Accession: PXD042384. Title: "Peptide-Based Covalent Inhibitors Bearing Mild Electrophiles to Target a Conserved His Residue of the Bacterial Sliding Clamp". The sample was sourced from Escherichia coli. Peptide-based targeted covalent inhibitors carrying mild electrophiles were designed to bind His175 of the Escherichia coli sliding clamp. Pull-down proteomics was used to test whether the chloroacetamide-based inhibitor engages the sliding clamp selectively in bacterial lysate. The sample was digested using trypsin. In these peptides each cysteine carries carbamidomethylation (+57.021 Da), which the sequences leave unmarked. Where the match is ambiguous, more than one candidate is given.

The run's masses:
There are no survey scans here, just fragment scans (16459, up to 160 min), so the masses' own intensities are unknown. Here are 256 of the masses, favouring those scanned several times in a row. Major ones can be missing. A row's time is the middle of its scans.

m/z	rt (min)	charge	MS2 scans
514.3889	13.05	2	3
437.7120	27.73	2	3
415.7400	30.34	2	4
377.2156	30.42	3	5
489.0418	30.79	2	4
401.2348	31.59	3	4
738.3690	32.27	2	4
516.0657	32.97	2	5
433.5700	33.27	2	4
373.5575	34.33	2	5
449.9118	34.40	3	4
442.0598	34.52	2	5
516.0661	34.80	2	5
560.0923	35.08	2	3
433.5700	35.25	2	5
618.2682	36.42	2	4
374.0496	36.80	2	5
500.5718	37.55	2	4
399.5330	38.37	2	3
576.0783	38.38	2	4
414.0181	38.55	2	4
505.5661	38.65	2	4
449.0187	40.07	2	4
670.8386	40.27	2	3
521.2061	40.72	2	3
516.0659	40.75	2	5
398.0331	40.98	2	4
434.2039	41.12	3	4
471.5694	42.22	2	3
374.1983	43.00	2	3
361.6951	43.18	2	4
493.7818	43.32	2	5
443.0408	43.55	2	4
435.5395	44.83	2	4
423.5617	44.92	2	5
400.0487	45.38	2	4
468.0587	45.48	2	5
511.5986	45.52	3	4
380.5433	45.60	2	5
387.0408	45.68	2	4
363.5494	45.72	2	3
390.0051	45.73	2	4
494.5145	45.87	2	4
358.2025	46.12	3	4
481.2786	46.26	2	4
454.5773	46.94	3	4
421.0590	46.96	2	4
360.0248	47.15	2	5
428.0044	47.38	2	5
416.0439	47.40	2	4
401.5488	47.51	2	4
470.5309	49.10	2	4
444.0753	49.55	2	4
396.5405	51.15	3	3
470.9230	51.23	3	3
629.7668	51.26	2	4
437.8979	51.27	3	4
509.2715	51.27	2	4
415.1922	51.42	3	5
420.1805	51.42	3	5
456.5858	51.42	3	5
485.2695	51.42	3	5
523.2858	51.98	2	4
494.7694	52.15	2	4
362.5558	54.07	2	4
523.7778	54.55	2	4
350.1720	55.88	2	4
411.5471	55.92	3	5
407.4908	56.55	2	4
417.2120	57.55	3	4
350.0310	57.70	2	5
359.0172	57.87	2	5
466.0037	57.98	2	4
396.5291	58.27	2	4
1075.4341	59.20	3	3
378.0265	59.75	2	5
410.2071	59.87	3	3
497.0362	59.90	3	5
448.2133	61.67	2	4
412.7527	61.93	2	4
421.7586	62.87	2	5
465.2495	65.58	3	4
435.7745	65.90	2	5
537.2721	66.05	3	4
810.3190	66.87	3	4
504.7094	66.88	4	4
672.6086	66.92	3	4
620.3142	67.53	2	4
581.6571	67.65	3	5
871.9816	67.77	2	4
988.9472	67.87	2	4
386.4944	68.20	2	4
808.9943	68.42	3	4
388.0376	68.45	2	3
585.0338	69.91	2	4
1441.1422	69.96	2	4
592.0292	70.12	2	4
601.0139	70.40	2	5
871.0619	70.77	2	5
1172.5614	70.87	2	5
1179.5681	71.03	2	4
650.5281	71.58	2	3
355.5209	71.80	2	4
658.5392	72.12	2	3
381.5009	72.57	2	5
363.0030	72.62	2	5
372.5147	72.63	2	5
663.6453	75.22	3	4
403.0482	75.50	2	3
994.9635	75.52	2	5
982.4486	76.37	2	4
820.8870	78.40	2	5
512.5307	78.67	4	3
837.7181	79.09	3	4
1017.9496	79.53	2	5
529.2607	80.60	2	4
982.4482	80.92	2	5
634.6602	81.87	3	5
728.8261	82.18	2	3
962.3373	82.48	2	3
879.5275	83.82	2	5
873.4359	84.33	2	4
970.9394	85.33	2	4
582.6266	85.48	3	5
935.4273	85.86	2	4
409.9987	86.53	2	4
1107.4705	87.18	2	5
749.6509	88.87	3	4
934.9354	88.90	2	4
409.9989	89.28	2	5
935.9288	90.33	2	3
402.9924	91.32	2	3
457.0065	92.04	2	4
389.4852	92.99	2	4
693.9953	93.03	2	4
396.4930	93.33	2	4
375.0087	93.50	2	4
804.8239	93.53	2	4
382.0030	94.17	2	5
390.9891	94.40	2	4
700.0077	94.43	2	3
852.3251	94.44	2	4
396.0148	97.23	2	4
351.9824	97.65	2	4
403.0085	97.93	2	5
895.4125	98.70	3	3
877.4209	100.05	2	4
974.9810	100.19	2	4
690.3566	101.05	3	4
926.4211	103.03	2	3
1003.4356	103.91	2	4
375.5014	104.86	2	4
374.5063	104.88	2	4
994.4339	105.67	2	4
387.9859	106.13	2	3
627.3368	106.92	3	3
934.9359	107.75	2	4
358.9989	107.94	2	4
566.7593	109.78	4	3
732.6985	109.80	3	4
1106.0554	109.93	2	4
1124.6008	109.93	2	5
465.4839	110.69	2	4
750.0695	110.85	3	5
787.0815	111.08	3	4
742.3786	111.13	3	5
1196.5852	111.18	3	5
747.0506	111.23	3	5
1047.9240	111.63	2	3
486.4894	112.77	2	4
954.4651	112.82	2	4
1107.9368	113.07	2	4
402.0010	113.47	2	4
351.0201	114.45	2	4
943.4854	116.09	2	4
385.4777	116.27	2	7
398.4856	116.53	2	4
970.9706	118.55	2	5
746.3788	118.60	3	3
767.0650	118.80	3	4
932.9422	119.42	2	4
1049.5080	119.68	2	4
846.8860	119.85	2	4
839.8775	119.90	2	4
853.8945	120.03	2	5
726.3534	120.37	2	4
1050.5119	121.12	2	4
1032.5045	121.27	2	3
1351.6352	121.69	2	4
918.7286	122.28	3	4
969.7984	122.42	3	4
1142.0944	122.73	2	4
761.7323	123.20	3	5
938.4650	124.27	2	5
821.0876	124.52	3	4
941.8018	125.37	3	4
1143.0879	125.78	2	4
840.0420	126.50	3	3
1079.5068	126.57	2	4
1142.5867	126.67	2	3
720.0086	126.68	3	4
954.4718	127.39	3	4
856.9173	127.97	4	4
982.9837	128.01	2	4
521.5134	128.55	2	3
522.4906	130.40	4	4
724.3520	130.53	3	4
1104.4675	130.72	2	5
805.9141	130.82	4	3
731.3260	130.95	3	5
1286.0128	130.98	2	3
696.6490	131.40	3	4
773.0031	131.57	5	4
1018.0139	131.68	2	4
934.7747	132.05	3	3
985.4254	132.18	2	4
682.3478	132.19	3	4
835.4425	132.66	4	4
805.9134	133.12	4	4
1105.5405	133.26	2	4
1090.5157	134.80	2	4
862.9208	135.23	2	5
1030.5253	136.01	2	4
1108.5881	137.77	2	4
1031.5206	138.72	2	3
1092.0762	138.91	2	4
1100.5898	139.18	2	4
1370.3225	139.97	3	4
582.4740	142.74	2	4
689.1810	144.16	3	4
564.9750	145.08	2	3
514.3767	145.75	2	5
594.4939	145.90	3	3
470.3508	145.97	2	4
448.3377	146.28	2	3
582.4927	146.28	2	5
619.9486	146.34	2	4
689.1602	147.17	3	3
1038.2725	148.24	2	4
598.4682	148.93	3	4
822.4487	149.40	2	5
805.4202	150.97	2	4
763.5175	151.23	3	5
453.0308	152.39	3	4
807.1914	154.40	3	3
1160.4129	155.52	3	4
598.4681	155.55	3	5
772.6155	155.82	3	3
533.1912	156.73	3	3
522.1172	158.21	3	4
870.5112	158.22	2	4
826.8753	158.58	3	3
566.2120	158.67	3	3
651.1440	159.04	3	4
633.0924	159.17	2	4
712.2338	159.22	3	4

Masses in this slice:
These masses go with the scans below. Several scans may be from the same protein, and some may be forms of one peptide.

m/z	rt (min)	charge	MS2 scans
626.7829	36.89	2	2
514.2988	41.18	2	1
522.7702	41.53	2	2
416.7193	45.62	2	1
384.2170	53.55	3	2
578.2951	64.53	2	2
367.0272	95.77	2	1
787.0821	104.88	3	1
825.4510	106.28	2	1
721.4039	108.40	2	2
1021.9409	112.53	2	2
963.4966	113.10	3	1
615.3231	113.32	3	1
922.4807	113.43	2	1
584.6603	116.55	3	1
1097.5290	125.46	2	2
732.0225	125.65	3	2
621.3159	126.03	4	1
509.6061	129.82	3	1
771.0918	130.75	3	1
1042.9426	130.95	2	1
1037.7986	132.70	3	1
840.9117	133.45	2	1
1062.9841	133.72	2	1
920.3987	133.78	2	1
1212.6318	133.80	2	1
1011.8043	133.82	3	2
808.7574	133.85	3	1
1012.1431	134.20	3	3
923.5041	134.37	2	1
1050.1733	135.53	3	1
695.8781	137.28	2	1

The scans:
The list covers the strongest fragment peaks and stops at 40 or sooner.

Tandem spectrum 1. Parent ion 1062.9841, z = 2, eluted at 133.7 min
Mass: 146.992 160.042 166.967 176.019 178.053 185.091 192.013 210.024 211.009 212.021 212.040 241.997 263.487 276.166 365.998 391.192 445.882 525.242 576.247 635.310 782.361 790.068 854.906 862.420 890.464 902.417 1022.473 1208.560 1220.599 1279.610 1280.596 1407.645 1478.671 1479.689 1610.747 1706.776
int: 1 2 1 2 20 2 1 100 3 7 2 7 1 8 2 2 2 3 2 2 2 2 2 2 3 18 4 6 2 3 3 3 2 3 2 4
Peptide call: YASPPMAQAWCQVMLDTR
Match probability: 99%
From: Putative acyl-CoA dehydrogenase AidB (aidB, P33224)
What each peak is:
276.166,y2
391.192,y3
635.310,y5
902.417,y15(2+)
1022.473,y8
1208.560,y9
1407.645,y11
1478.671,y12
1706.776,y14

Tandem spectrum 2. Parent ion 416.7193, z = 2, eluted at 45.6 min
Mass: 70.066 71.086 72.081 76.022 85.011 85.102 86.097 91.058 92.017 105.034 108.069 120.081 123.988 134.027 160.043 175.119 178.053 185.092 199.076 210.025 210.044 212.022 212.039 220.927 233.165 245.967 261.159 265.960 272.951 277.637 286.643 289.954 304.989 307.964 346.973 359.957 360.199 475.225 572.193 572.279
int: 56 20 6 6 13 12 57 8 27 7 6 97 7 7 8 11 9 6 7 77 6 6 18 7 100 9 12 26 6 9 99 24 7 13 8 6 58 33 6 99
Peptide call: FLPDGQR
Match probability: 80%
From: Putative acyl-CoA dehydrogenase AidB (aidB, P33224), if the peptide is right
What each peak is:
70.066,immonium P
86.097,immonium L/I
120.081,immonium F
175.119,y1
233.165,a2
261.159,b2
277.637,y5-H2O(2+)
286.643,y5(2+)
360.199,y3
475.225,y4
572.279,y5

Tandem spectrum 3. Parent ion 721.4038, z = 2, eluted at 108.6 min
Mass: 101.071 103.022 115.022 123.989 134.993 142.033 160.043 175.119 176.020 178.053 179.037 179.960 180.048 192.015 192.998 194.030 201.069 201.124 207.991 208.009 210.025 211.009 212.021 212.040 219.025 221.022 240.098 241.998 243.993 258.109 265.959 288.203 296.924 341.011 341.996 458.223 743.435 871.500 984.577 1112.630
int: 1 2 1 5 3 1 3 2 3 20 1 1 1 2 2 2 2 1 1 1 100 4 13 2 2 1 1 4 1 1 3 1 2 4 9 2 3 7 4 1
Peptide call: LSEQIQNDLLLR
Match probability: 90%
From: Putative acyl-CoA dehydrogenase AidB (aidB, P33224)
What each peak is:
101.071,immonium Q
175.119,y1
201.124,b2
288.203,y2
458.223,b4
743.435,y6
871.500,y7
984.577,y8
1112.630,y9

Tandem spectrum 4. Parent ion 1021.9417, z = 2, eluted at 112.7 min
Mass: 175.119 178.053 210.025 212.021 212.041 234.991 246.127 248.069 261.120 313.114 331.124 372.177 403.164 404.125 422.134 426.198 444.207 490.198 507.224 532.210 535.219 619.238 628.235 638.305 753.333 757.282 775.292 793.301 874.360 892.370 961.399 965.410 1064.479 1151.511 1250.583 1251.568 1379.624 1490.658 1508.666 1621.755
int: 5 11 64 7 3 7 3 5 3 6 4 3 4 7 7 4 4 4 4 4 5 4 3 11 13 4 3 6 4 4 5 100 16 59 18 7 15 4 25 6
Peptide call: SSSCIEEVSVPDDNWYR
Match probability: 99%
From: Cyclopropane-fatty-acyl-phospholipid synthase (cfa, P0A9H7)
What each peak is:
175.119,y1
248.069,int. SC
372.177,int. IEE
403.164,int. CIE
404.125,b4-H2O
422.134,b4
490.198,int. SCIE
507.224,a5
532.210,int. CIEE
535.219,b5
628.235,int. PDDNW
638.305,y4
753.333,y5
775.292,b7-H2O
793.301,b7
874.360,b8-H2O
892.370,b8
961.399,b9-H2O
965.410,y7
1064.479,y8
1151.511,y9
1250.583,y10
1379.624,y11
1490.658,y12-H2O
1508.666,y12
1621.755,y13

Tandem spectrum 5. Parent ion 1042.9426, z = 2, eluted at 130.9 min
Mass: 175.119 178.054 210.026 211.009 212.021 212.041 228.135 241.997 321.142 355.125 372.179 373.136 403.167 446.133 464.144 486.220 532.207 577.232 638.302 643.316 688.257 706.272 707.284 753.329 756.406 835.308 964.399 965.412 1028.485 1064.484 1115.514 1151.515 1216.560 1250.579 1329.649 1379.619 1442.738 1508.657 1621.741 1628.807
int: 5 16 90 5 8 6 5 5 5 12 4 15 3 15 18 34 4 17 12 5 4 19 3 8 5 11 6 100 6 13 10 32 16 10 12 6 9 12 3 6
Against scan 4, this peptide measures about 42.00 Da heavier. The peaks in common include that scan's y5, y7, y8, y9, y10, y11, y12 and y13. Moved by the same mass: scan 4's b4 to 464.144, b5 to 577.232, b7 to 835.308.
Peptide call: (+42.01)-SSSCIEEVSVPDDNWYR
Match probability: 99%
From: Cyclopropane-fatty-acyl-phospholipid synthase (cfa, P0A9H7)
What each peak is:
175.119,y1
372.179,int. IEE
403.167,int. CIE
446.133,b4-H2O
464.144,b4
532.207,int. CIEE
577.232,b5
638.302,y4
688.257,b6-H2O
706.272,b6
753.329,y5
835.308,b7
965.412,y7
1064.484,y8
1151.515,y9
1250.579,y10
1379.619,y11
1508.657,y12
1621.741,y13

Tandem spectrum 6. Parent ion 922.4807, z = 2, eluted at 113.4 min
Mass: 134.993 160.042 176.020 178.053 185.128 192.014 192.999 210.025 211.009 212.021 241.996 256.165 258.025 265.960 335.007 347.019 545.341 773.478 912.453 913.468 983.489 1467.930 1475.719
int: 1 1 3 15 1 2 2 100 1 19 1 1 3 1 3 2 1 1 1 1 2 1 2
Peptide call: IAAIDYTLAHDDGISLR
Match probability: 90%
From: Phosphoenolpyruvate synthase regulatory protein (ppsR, P0A8A6)
What each peak is:
185.128,b2
256.165,b3
545.341,y5
912.453,y8
913.468,prec-H2O(2+)
983.489,y9
1475.719,y13

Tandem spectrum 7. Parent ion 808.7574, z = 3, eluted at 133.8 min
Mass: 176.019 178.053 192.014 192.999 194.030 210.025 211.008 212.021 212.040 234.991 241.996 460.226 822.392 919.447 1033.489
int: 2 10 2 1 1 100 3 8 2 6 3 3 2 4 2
Peptide call: TIQLLEGELPSPINPPSGCVFR
Match probability: 60%
From: Oligopeptide transport ATP-binding protein OppF (oppF, P77737), if the peptide is right
What each peak is:
460.226,y8(2+)
822.392,y7
919.447,y8
1033.489,y9

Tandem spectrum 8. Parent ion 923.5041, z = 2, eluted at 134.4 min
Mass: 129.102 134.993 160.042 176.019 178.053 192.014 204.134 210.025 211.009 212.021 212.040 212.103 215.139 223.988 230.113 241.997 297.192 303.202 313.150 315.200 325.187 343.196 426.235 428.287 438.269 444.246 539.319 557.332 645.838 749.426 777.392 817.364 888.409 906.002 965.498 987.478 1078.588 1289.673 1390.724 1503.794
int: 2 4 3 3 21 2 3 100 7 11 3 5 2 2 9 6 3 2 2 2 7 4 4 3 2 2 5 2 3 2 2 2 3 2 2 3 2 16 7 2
Peptide call: GATLLTPNLSEFEAVVGK
Match probability: 99%
From: Bifunctional protein HldE (hldE, Q7AAQ7)
What each peak is:
129.102,y1-H2O
204.134,y2
212.103,b3-H2O
230.113,b3
303.202,y3
313.150,int. TPN
315.200,a4
325.187,b4-H2O
343.196,b4
426.235,int. LTPN
438.269,b5-H2O
539.319,b6-H2O
557.332,b6
749.426,y7
965.498,y9
1078.588,y10
1289.673,y12
1390.724,y13
1503.794,y14

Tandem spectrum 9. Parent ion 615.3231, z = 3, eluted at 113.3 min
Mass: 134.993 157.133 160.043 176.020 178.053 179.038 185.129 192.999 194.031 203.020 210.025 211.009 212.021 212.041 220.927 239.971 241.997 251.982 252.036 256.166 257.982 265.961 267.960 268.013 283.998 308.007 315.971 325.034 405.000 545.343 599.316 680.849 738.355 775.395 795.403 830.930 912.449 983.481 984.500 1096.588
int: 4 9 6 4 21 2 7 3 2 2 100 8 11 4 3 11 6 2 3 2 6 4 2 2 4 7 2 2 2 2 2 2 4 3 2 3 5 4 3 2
Same neutral mass as scan 6, at another charge and at about the same time. The peaks in common include scan 6's b2, b3, y5, y8 and y9.
Peptide call: IAAIDYTLAHDDGISLR
Match probability: 99%
From: Phosphoenolpyruvate synthase regulatory protein (ppsR, P0A8A6)
What each peak is:
157.133,a2
185.129,b2
256.166,b3
545.343,y5
599.316,y11(2+)
680.849,y12(2+)
738.355,y13(2+)
775.395,y7
912.449,y8
983.481,y9
1096.588,y10

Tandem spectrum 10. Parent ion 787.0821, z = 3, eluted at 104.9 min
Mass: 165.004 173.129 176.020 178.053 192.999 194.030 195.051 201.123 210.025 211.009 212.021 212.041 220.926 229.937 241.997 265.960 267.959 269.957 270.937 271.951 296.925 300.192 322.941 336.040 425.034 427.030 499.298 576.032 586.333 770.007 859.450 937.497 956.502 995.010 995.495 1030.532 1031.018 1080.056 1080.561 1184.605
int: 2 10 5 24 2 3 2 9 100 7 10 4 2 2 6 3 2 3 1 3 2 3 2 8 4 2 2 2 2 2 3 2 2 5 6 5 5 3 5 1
Peptide call: TVVADGVGQGYKEVQEISPNLR
Match probability: 90%
From: UPF0325 protein YaeH (yaeH, P62769)
What each peak is:
173.129,a2
201.123,b2
300.192,b3
499.298,y4
586.333,y5
859.450,y15(2+)
937.497,y17(2+)
956.502,y8
995.010,y18(2+)
1030.532,y19(2+)
1080.056,y20(2+)
1080.561,y20(2+) 13C
1184.605,y10

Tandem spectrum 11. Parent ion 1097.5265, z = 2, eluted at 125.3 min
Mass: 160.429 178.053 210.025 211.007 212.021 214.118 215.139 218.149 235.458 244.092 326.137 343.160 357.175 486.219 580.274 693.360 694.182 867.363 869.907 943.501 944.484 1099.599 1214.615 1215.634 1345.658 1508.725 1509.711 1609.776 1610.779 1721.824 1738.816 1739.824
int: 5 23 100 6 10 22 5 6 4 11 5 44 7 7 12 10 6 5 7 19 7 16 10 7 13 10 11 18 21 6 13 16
Peptide call: VNEIETYMDGVHLICTTAK
Match probability: 99%
From: PTS system galactitol-specific EIIB component (gatB, P37188)
What each peak is:
214.118,b2
218.149,y2
244.092,int. NE
326.137,b3-NH3
343.160,b3
357.175,int. NEI
486.219,int. NEIE
580.274,y5
693.360,y6
869.907,y15(2+)
943.501,y8
1099.599,y10
1214.615,y11
1345.658,y12
1508.725,y13
1609.776,y14
1610.779,y14 13C
1738.816,y15
1739.824,y15 13C

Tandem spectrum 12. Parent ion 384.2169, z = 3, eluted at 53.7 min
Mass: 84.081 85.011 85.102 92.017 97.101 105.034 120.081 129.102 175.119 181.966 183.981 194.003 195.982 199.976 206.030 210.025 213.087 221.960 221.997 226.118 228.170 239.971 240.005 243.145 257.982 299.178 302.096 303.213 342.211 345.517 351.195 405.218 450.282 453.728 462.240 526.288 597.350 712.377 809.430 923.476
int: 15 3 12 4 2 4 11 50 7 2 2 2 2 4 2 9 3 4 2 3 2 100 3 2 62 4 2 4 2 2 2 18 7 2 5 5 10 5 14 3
Peptide call: VKNPDFFKR
Match probability: 99%
From: Cyclopropane-fatty-acyl-phospholipid synthase (cfa, P0A9H7)
What each peak is:
84.081,immonium K-NH3
120.081,immonium F
175.119,y1
228.170,b2
299.178,y4(2+)
303.213,y2
342.211,b3
351.195,y8(3+)
405.218,y6(2+)
450.282,y3
453.728,y7-NH3(2+)
462.240,y7(2+)
526.288,y8(2+)
597.350,y4
712.377,y5
809.430,y6
923.476,y7

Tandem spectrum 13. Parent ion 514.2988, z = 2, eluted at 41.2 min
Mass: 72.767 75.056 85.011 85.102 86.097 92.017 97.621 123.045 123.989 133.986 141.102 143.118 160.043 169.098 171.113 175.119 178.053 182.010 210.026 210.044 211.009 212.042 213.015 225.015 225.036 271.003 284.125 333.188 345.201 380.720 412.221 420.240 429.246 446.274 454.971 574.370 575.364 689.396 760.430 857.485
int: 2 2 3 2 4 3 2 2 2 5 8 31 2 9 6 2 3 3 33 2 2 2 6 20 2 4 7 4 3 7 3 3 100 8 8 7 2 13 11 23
Peptide call: GIPADKISAR
Match probability: 99%
From: Outer membrane protein A (ompA, P0A911)
What each peak is:
86.097,immonium L/I
141.102,int. PA-CO
143.118,a2
169.098,int. PA
171.113,b2
175.119,y1
284.125,int. PAD
333.188,y3
345.201,y6(2+)
380.720,y7(2+)
412.221,int. PADK
420.240,y8-H2O(2+)
429.246,y8(2+)
446.274,y4
574.370,y5
689.396,y6
760.430,y7
857.485,y8

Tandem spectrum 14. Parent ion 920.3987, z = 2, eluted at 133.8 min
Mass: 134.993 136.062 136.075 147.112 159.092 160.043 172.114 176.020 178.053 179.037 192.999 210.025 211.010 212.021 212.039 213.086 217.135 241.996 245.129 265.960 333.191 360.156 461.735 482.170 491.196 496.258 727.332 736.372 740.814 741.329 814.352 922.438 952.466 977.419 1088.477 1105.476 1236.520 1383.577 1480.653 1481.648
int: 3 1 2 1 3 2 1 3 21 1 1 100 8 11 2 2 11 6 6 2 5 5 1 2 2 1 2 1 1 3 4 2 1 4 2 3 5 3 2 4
Peptide call: MLDPFMQYSCAYWK
Match probability: 99%
From: Cyclopropane-fatty-acyl-phospholipid synthase (cfa, P0A9H7)
What each peak is:
136.075,immonium Y
147.112,y1
159.092,immonium W
217.135,a2
245.129,b2
333.191,y2
360.156,b3
482.170,int. YSCA
491.196,int. DPFM
496.258,y3
727.332,y5
740.814,y11(2+)
814.352,y6
977.419,y7
1105.476,y8
1236.520,y9
1383.577,y10
1480.653,y11

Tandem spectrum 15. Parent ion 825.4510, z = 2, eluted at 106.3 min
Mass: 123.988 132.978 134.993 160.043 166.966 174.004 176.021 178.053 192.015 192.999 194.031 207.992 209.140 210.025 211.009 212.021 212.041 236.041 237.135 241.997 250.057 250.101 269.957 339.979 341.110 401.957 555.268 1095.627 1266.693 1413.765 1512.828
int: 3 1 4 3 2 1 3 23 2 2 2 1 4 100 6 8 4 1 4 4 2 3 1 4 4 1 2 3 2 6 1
Peptide call: HVFGNPLIQQPLMR
Match probability: 90%
From: Putative acyl-CoA dehydrogenase AidB (aidB, P33224)
What each peak is:
209.140,a2
237.135,b2
555.268,b5
1095.627,y9
1266.693,y11
1413.765,y12
1512.828,y13

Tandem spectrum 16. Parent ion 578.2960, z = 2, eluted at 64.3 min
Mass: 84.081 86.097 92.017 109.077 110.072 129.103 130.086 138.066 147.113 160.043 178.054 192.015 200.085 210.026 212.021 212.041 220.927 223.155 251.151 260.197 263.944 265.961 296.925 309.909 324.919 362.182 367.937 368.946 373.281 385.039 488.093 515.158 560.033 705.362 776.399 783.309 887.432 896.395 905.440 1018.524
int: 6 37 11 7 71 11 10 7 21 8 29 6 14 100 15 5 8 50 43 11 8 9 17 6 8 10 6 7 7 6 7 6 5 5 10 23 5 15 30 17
Peptide call: HLEAGCDLLK
Match probability: 99%
From: Beta sliding clamp (dnaN, P0A990)
What each peak is:
84.081,immonium K-NH3
86.097,immonium L/I
110.072,immonium H
129.103,y1-H2O
130.086,y1-NH3
147.113,y1
223.155,a2
251.151,b2
260.197,y2
362.182,b3-H2O
373.281,y3
705.362,y6
776.399,y7
783.309,b7
887.432,y8-H2O
896.395,b8
905.440,y8
1018.524,y9

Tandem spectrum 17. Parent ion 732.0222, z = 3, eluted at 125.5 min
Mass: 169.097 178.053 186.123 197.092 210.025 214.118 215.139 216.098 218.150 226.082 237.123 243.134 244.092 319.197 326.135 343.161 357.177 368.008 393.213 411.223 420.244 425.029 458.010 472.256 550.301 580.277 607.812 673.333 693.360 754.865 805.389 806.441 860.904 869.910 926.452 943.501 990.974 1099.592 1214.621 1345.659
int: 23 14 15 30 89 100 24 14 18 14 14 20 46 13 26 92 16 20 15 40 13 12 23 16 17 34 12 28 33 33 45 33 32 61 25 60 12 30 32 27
The same neutral mass as scan 11, in a different charge state and at about the same time. The peaks in common include scan 11's y2, y5, y6, y8, y10, y11, y12 and y15(2+).
Peptide call: VNEIETYMDGVHLICTTAK
Match probability: 99%
From: PTS system galactitol-specific EIIB component (gatB, P37188)
What each peak is:
186.123,a2
197.092,b2-NH3
214.118,b2
215.139,int. EI-CO
216.098,int. NE-CO
218.150,y2
226.082,int. NE-H2O
243.134,int. EI
244.092,int. NE
319.197,y3
326.135,b3-NH3
343.161,b3
357.177,int. NEI
420.244,y4
472.256,y8(2+)
550.301,y10(2+)
580.277,y5
607.812,y11(2+)
673.333,y12(2+)
693.360,y6
754.865,y13(2+)
805.389,y14(2+)
806.441,y7
860.904,y15-H2O(2+)
869.910,y15(2+)
926.452,y16(2+)
943.501,y8
990.974,y17(2+)
1099.592,y10
1214.621,y11
1345.659,y12

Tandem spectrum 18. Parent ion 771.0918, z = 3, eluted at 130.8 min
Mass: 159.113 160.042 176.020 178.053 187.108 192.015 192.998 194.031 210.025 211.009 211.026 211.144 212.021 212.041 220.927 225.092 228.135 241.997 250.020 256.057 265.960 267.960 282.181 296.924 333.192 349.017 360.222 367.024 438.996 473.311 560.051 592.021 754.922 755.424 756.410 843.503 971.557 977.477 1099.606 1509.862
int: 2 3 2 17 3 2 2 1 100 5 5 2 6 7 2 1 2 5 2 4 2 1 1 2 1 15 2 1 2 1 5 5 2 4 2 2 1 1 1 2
Peptide call: SVIETATVPLAQ(+0.98)QQADALLNVK at M+1
Match probability: 50%
Could also be: SVIETATVPLAQQQADALLNVK at M+2, 25%; SVIETATVPLAQQ(+0.98)QADALLNVK at M+1, 5%
Deamidation and a 13C precursor both add about 1 Da.
From: Oligopeptide transport ATP-binding protein OppD (oppD, P76027)
What each peak is, taking the likeliest candidate:
159.113,a2
187.108,b2
282.181,b3-H2O
360.222,y3
473.311,y4
755.424,y14(2+)
843.503,y8
971.557,y9
1099.606,y10
1509.862,y14

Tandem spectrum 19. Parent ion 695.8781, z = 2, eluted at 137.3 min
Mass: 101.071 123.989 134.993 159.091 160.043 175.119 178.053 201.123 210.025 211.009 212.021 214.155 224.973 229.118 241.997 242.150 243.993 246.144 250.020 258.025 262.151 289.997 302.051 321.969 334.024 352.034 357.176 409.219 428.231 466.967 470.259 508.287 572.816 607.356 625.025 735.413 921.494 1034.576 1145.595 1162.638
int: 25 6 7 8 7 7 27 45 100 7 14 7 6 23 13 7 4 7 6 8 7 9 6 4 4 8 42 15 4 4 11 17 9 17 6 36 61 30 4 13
Peptide call: DIQLWQVVFSR
Match probability: 99%
From: Cyclopropane-fatty-acyl-phospholipid synthase (cfa, P0A9H7)
What each peak is:
101.071,immonium Q
159.091,immonium W
175.119,y1
201.123,a2
214.155,int. IQ-CO
229.118,b2
242.150,int. IQ
262.151,y2
357.176,b3
409.219,y3
428.231,int. QLW
470.259,b4
508.287,y4
572.816,y9-H2O(2+)
607.356,y5
735.413,y6
921.494,y7
1034.576,y8
1162.638,y9

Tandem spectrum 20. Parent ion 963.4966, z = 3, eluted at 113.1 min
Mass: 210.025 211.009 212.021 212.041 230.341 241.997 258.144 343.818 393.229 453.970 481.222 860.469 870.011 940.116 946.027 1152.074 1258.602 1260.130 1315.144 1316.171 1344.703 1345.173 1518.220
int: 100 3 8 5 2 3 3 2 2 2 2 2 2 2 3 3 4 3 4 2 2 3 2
Peptide call: SLGITNPEEIDRYSLRQEANNDILK
Match probability: 90%
From: UPF0325 protein YaeH (yaeH, P62769)
What each peak is:
258.144,b3
1152.074,y19(2+)
1258.602,b22(2+)
1315.144,b23(2+)
1316.171,y22(2+)

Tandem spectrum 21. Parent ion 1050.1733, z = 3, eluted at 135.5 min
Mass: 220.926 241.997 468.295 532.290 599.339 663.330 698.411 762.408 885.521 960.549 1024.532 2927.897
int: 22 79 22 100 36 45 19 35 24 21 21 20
Peptide call: MMLTDSVSSVQIEDAASQSAAYVVMPM(+15.99)RL at M+2
Match probability: 55%
From: Beta sliding clamp (dnaN, P0A990), if the peptide is right
What each peak is:
468.295,y4-CH4SO
532.290,y4
663.330,y5
762.408,y6
1024.532,y8

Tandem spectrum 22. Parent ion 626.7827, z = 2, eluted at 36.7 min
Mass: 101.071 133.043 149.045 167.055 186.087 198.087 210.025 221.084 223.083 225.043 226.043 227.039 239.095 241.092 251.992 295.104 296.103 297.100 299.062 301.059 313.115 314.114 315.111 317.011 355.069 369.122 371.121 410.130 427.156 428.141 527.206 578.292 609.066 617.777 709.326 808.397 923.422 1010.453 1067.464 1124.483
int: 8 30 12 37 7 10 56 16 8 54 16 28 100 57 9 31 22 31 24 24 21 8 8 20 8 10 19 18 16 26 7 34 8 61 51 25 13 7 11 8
Peptide call: QGGSDVMSNTTR
Match probability: 99%
From: Putative acyl-CoA dehydrogenase AidB (aidB, P33224)
What each peak is:
101.071,a1
186.087,b2
313.115,b4-NH3
427.156,b5-H2O
428.141,b5-NH3
527.206,b6-NH3
578.292,y5
617.777,prec-H2O(2+)
709.326,y6
808.397,y7
923.422,y8
1010.453,y9
1067.464,y10
1124.483,y11

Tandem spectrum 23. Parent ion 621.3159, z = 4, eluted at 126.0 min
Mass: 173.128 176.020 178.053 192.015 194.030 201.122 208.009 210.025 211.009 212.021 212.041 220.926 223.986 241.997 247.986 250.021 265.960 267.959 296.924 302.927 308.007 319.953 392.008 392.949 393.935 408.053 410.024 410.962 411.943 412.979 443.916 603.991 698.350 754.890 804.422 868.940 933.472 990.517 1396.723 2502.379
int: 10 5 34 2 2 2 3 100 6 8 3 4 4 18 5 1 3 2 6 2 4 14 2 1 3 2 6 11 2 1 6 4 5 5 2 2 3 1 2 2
Peptide call: SLSDTLEEVLSSSGEKSKEELSK
Match probability: 90%
From: Uncharacterized protein YqjD (yqjD, P64583)
What each peak is:
173.128,a2
201.122,b2
698.350,y13(2+)
754.890,y14(2+)
804.422,y15(2+)
868.940,y16(2+)
933.472,y17(2+)

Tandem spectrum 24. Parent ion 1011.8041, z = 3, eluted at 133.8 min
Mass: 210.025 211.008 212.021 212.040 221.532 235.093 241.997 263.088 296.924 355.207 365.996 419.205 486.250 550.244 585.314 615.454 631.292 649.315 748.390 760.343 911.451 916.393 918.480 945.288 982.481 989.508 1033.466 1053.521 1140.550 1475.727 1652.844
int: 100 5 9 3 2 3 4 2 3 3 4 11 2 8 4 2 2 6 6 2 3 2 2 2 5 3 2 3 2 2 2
Peptide call: MMLTDSVSSVQIEDAASQSAAYVVMPM(+15.99)R
Match probability: 85%
From: Beta sliding clamp (dnaN, P0A990)
What each peak is:
235.093,a2
263.088,b2
355.207,y3-CH4SO
419.205,y3
486.250,y4-CH4SO
550.244,y4
585.314,y5-CH4SO
649.315,y5
748.390,y6
760.343,b7-H2O
911.451,y7
918.480,y8-CH4SO
982.481,y8
1033.466,b10-H2O
1053.521,y9
1140.550,y10

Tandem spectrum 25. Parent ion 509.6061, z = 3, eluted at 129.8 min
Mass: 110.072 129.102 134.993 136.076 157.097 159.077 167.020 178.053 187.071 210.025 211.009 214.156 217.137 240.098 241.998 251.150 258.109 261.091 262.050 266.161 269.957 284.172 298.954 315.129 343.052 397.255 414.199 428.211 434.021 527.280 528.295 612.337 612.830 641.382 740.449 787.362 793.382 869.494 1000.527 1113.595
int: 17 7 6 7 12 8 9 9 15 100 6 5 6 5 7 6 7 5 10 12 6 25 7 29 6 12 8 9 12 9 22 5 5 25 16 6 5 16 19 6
Peptide call: VGEQLMEVLMLHK
Match probability: 99%
From: Oligopeptide transport ATP-binding protein OppD (oppD, P76027)
What each peak is:
110.072,immonium H
129.102,a2
157.097,b2
159.077,int. GE-CO
187.071,int. GE
240.098,int. EQ-H2O
251.150,int. LH
258.109,int. EQ
261.091,int. ME
266.161,y2-H2O
284.172,y2
315.129,int. GEQ
397.255,y3
414.199,b4
428.211,int. GEQL
527.280,b5
528.295,y4
612.337,y10-H2O(2+)
612.830,y10-NH3(2+)
641.382,y5
740.449,y6
787.362,b7
869.494,y7
1000.527,y8

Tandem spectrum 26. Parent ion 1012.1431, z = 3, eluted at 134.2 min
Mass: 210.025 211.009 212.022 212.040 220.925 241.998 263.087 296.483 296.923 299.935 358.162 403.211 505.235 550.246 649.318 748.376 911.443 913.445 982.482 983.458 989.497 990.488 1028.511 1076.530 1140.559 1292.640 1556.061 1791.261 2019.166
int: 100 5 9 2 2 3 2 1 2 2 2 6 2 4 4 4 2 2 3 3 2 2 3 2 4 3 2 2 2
Peptide call: MMLTDSVSSVQIEDAASQSAAYVVM(+15.99)PMR at M+1
Match probability: 90%
From: Beta sliding clamp (dnaN, P0A990)
What each peak is:
263.087,b2
358.162,b3-H2O
403.211,y3
550.246,y4
649.318,y5
748.376,y6
911.443,y7
982.482,y8
983.458,y18-NH3(2+)
1140.559,y10
1292.640,b12

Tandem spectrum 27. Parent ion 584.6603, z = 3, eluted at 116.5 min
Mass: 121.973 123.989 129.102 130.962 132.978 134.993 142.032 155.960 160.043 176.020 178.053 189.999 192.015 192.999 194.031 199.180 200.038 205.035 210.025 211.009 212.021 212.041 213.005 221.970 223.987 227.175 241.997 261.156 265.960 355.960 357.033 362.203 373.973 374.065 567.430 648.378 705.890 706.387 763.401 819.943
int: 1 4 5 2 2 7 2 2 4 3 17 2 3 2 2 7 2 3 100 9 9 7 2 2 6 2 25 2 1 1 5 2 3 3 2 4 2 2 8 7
Peptide call: ILDDLRHLESVVTNK
Match probability: 90%
From: UPF0325 protein YaeH (yaeH, P62769)
What each peak is:
129.102,y1-H2O
199.180,a2
227.175,b2
261.156,y2
362.203,y3
648.378,y11(2+)
705.890,y12(2+)
706.387,y12(2+) 13C
763.401,y13(2+)
819.943,y14(2+)

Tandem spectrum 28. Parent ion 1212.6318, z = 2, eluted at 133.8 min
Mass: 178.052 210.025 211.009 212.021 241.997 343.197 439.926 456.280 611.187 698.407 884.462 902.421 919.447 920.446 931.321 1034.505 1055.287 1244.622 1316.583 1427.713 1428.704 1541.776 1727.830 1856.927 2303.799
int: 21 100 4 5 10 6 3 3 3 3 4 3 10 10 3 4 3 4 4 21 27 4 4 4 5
Peptide call: TIQLLEGELPSPINPPSGCVFR
Match probability: 90%
From: Oligopeptide transport ATP-binding protein OppF (oppF, P77737)
What each peak is:
343.197,b3
456.280,b4
698.407,b6
884.462,b8
902.421,y8-NH3
919.447,y8
920.446,y8 13C
1427.713,y13

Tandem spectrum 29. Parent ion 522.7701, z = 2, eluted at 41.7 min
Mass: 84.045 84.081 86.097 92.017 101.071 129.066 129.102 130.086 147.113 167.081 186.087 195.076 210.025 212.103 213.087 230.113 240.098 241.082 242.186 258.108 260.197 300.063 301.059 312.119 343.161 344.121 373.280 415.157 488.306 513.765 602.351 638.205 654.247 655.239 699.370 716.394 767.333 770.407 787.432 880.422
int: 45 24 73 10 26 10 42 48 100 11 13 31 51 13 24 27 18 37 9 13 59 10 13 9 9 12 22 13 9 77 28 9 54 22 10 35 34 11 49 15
Peptide call: QEANNDILK
Match probability: 99%
From: UPF0325 protein YaeH (yaeH, P62769)
What each peak is:
84.045,immonium E-H2O
84.081,immonium K-NH3
86.097,immonium L/I
101.071,a1
129.102,y1-H2O
130.086,y1-NH3
147.113,y1
186.087,int. AN
230.113,a2
240.098,b2-H2O
241.082,b2-NH3
242.186,y2-H2O
258.108,b2
260.197,y2
312.119,b3-NH3
343.161,int. NDI
344.121,int. NND
373.280,y3
415.157,int. ANND
488.306,y4
513.765,prec-H2O(2+)
602.351,y5
654.247,b6-H2O
699.370,y6-NH3
716.394,y6
767.333,b7-H2O
770.407,y7-NH3
787.432,y7
880.422,b8-H2O

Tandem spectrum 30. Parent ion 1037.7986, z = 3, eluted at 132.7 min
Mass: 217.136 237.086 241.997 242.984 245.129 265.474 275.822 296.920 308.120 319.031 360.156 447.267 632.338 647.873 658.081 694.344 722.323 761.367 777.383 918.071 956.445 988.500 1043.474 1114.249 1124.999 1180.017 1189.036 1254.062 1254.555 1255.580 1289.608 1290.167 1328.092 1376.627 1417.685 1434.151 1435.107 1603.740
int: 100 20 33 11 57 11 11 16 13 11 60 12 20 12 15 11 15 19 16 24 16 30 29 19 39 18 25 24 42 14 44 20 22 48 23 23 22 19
Peptide call: MLDPFMQYSCAYWKDADNLESAQQAK at M+1
Match probability: 90%
From: Cyclopropane-fatty-acyl-phospholipid synthase (cfa, P0A9H7)
What each peak is:
217.136,a2
245.129,b2
360.156,b3
632.338,y6
761.367,y7
988.500,y9
1180.017,y20-NH3(2+)
1254.062,y21(2+)
1254.555,y21(2+) 13C
1289.608,y12
1417.685,y13
1603.740,y14

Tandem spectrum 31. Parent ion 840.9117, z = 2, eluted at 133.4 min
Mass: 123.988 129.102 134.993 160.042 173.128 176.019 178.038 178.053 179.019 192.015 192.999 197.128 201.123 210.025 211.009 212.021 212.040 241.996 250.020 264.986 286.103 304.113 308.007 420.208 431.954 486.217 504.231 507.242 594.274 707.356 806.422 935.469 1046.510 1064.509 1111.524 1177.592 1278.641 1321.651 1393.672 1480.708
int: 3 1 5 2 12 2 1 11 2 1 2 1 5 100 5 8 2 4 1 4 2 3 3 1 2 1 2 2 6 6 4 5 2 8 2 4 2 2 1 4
Peptide call: SLSDTLEEVLSSSGEK
Match probability: 99%
From: Uncharacterized protein YqjD (yqjD, P64583)
What each peak is:
129.102,y1-H2O
173.128,a2
201.123,b2
286.103,int. SDT-H2O
304.113,int. SDT
420.208,y4
486.217,b5-H2O
504.231,b5
507.242,y5
594.274,y6
707.356,y7
806.422,y8
935.469,y9
1046.510,y10-H2O
1064.509,y10
1177.592,y11
1278.641,y12
1393.672,y13
1480.708,y14

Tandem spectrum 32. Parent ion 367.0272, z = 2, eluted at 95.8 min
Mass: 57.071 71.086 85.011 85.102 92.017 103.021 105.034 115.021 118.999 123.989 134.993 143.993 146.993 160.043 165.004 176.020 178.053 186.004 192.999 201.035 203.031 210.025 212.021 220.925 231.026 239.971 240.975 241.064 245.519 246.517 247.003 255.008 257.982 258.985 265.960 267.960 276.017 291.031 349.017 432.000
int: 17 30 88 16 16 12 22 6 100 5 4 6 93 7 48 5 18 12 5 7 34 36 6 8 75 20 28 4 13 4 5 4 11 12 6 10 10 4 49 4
Peptide call: no confident match

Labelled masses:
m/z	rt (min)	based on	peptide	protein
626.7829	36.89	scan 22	QGGSDVMSNTTR	aidB
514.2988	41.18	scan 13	GIPADKISAR	ompA
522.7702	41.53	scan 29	QEANNDILK	yaeH
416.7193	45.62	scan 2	FLPDGQR (uncertain)	aidB, if the peptide is right
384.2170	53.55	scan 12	VKNPDFFKR	cfa
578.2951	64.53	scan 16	HLEAGCDLLK	dnaN
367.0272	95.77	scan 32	not assigned	-
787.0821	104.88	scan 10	TVVADGVGQGYKEVQEISPNLR	yaeH
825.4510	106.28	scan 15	HVFGNPLIQQPLMR	aidB
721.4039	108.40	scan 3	LSEQIQNDLLLR	aidB
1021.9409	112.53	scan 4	SSSCIEEVSVPDDNWYR	cfa
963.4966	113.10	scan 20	SLGITNPEEIDRYSLRQEANNDILK	yaeH
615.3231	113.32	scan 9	IAAIDYTLAHDDGISLR	ppsR
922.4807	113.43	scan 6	IAAIDYTLAHDDGISLR	ppsR
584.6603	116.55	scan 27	ILDDLRHLESVVTNK	yaeH
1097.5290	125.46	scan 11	VNEIETYMDGVHLICTTAK	gatB
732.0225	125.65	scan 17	VNEIETYMDGVHLICTTAK	gatB
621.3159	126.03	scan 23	SLSDTLEEVLSSSGEKSKEELSK	yqjD
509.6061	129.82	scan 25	VGEQLMEVLMLHK	oppD
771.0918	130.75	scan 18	SVIETATVPLAQ(+0.98)QQADALLNVK at M+1 (uncertain)	oppD
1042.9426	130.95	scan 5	(+42.01)-SSSCIEEVSVPDDNWYR	cfa
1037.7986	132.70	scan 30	MLDPFMQYSCAYWKDADNLESAQQAK at M+1	cfa
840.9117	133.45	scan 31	SLSDTLEEVLSSSGEK	yqjD
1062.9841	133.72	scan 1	YASPPMAQAWCQVMLDTR	aidB
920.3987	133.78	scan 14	MLDPFMQYSCAYWK	cfa
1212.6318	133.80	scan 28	TIQLLEGELPSPINPPSGCVFR	oppF
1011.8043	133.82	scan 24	MMLTDSVSSVQIEDAASQSAAYVVMPM(+15.99)R	dnaN
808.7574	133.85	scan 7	TIQLLEGELPSPINPPSGCVFR (uncertain)	oppF, if the peptide is right
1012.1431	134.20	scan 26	MMLTDSVSSVQIEDAASQSAAYVVM(+15.99)PMR at M+1	dnaN
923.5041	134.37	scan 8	GATLLTPNLSEFEAVVGK	hldE
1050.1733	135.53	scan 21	MMLTDSVSSVQIEDAASQSAAYVVMPM(+15.99)RL at M+2 (uncertain)	dnaN, if the peptide is right
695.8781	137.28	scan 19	DIQLWQVVFSR	cfa

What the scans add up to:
- Scans 1, 3, 15 and 22: 4 peptides of Putative acyl-CoA dehydrogenase AidB (aidB, P33224). These scans cover residues 188-199, 325-338, 501-518 and 523-534 of its 541 residues. Scan 2 may belong here too.
- Scans 4, 5, 12, 14, 19 and 30: 5 peptides of Cyclopropane-fatty-acyl-phospholipid synthase (cfa, P0A9H7). These scans cover residues 2-18, 41-49, 130-155 and 362-372 of its 382 residues.
- Scans 10, 20, 27 and 29: 4 peptides of UPF0325 protein YaeH (yaeH, P62769). These scans cover residues 7-31, 56-77 and 100-114 of its 128 residues.
- Scans 16, 24 and 26: 2 peptides of Beta sliding clamp (dnaN, P0A990). These scans cover residues 255-264 and 338-365 of its 366 residues. Scan 21 may belong here too.
- Scans 18 and 25: 2 peptides of Oligopeptide transport ATP-binding protein OppD (oppD, P76027). These scans cover residues 2-23 and 123-135 of its 337 residues.
- Scans 23 and 31: 2 peptides of Uncharacterized protein YqjD (yqjD, P64583). These scans cover residues 16-38 of its 101 residues.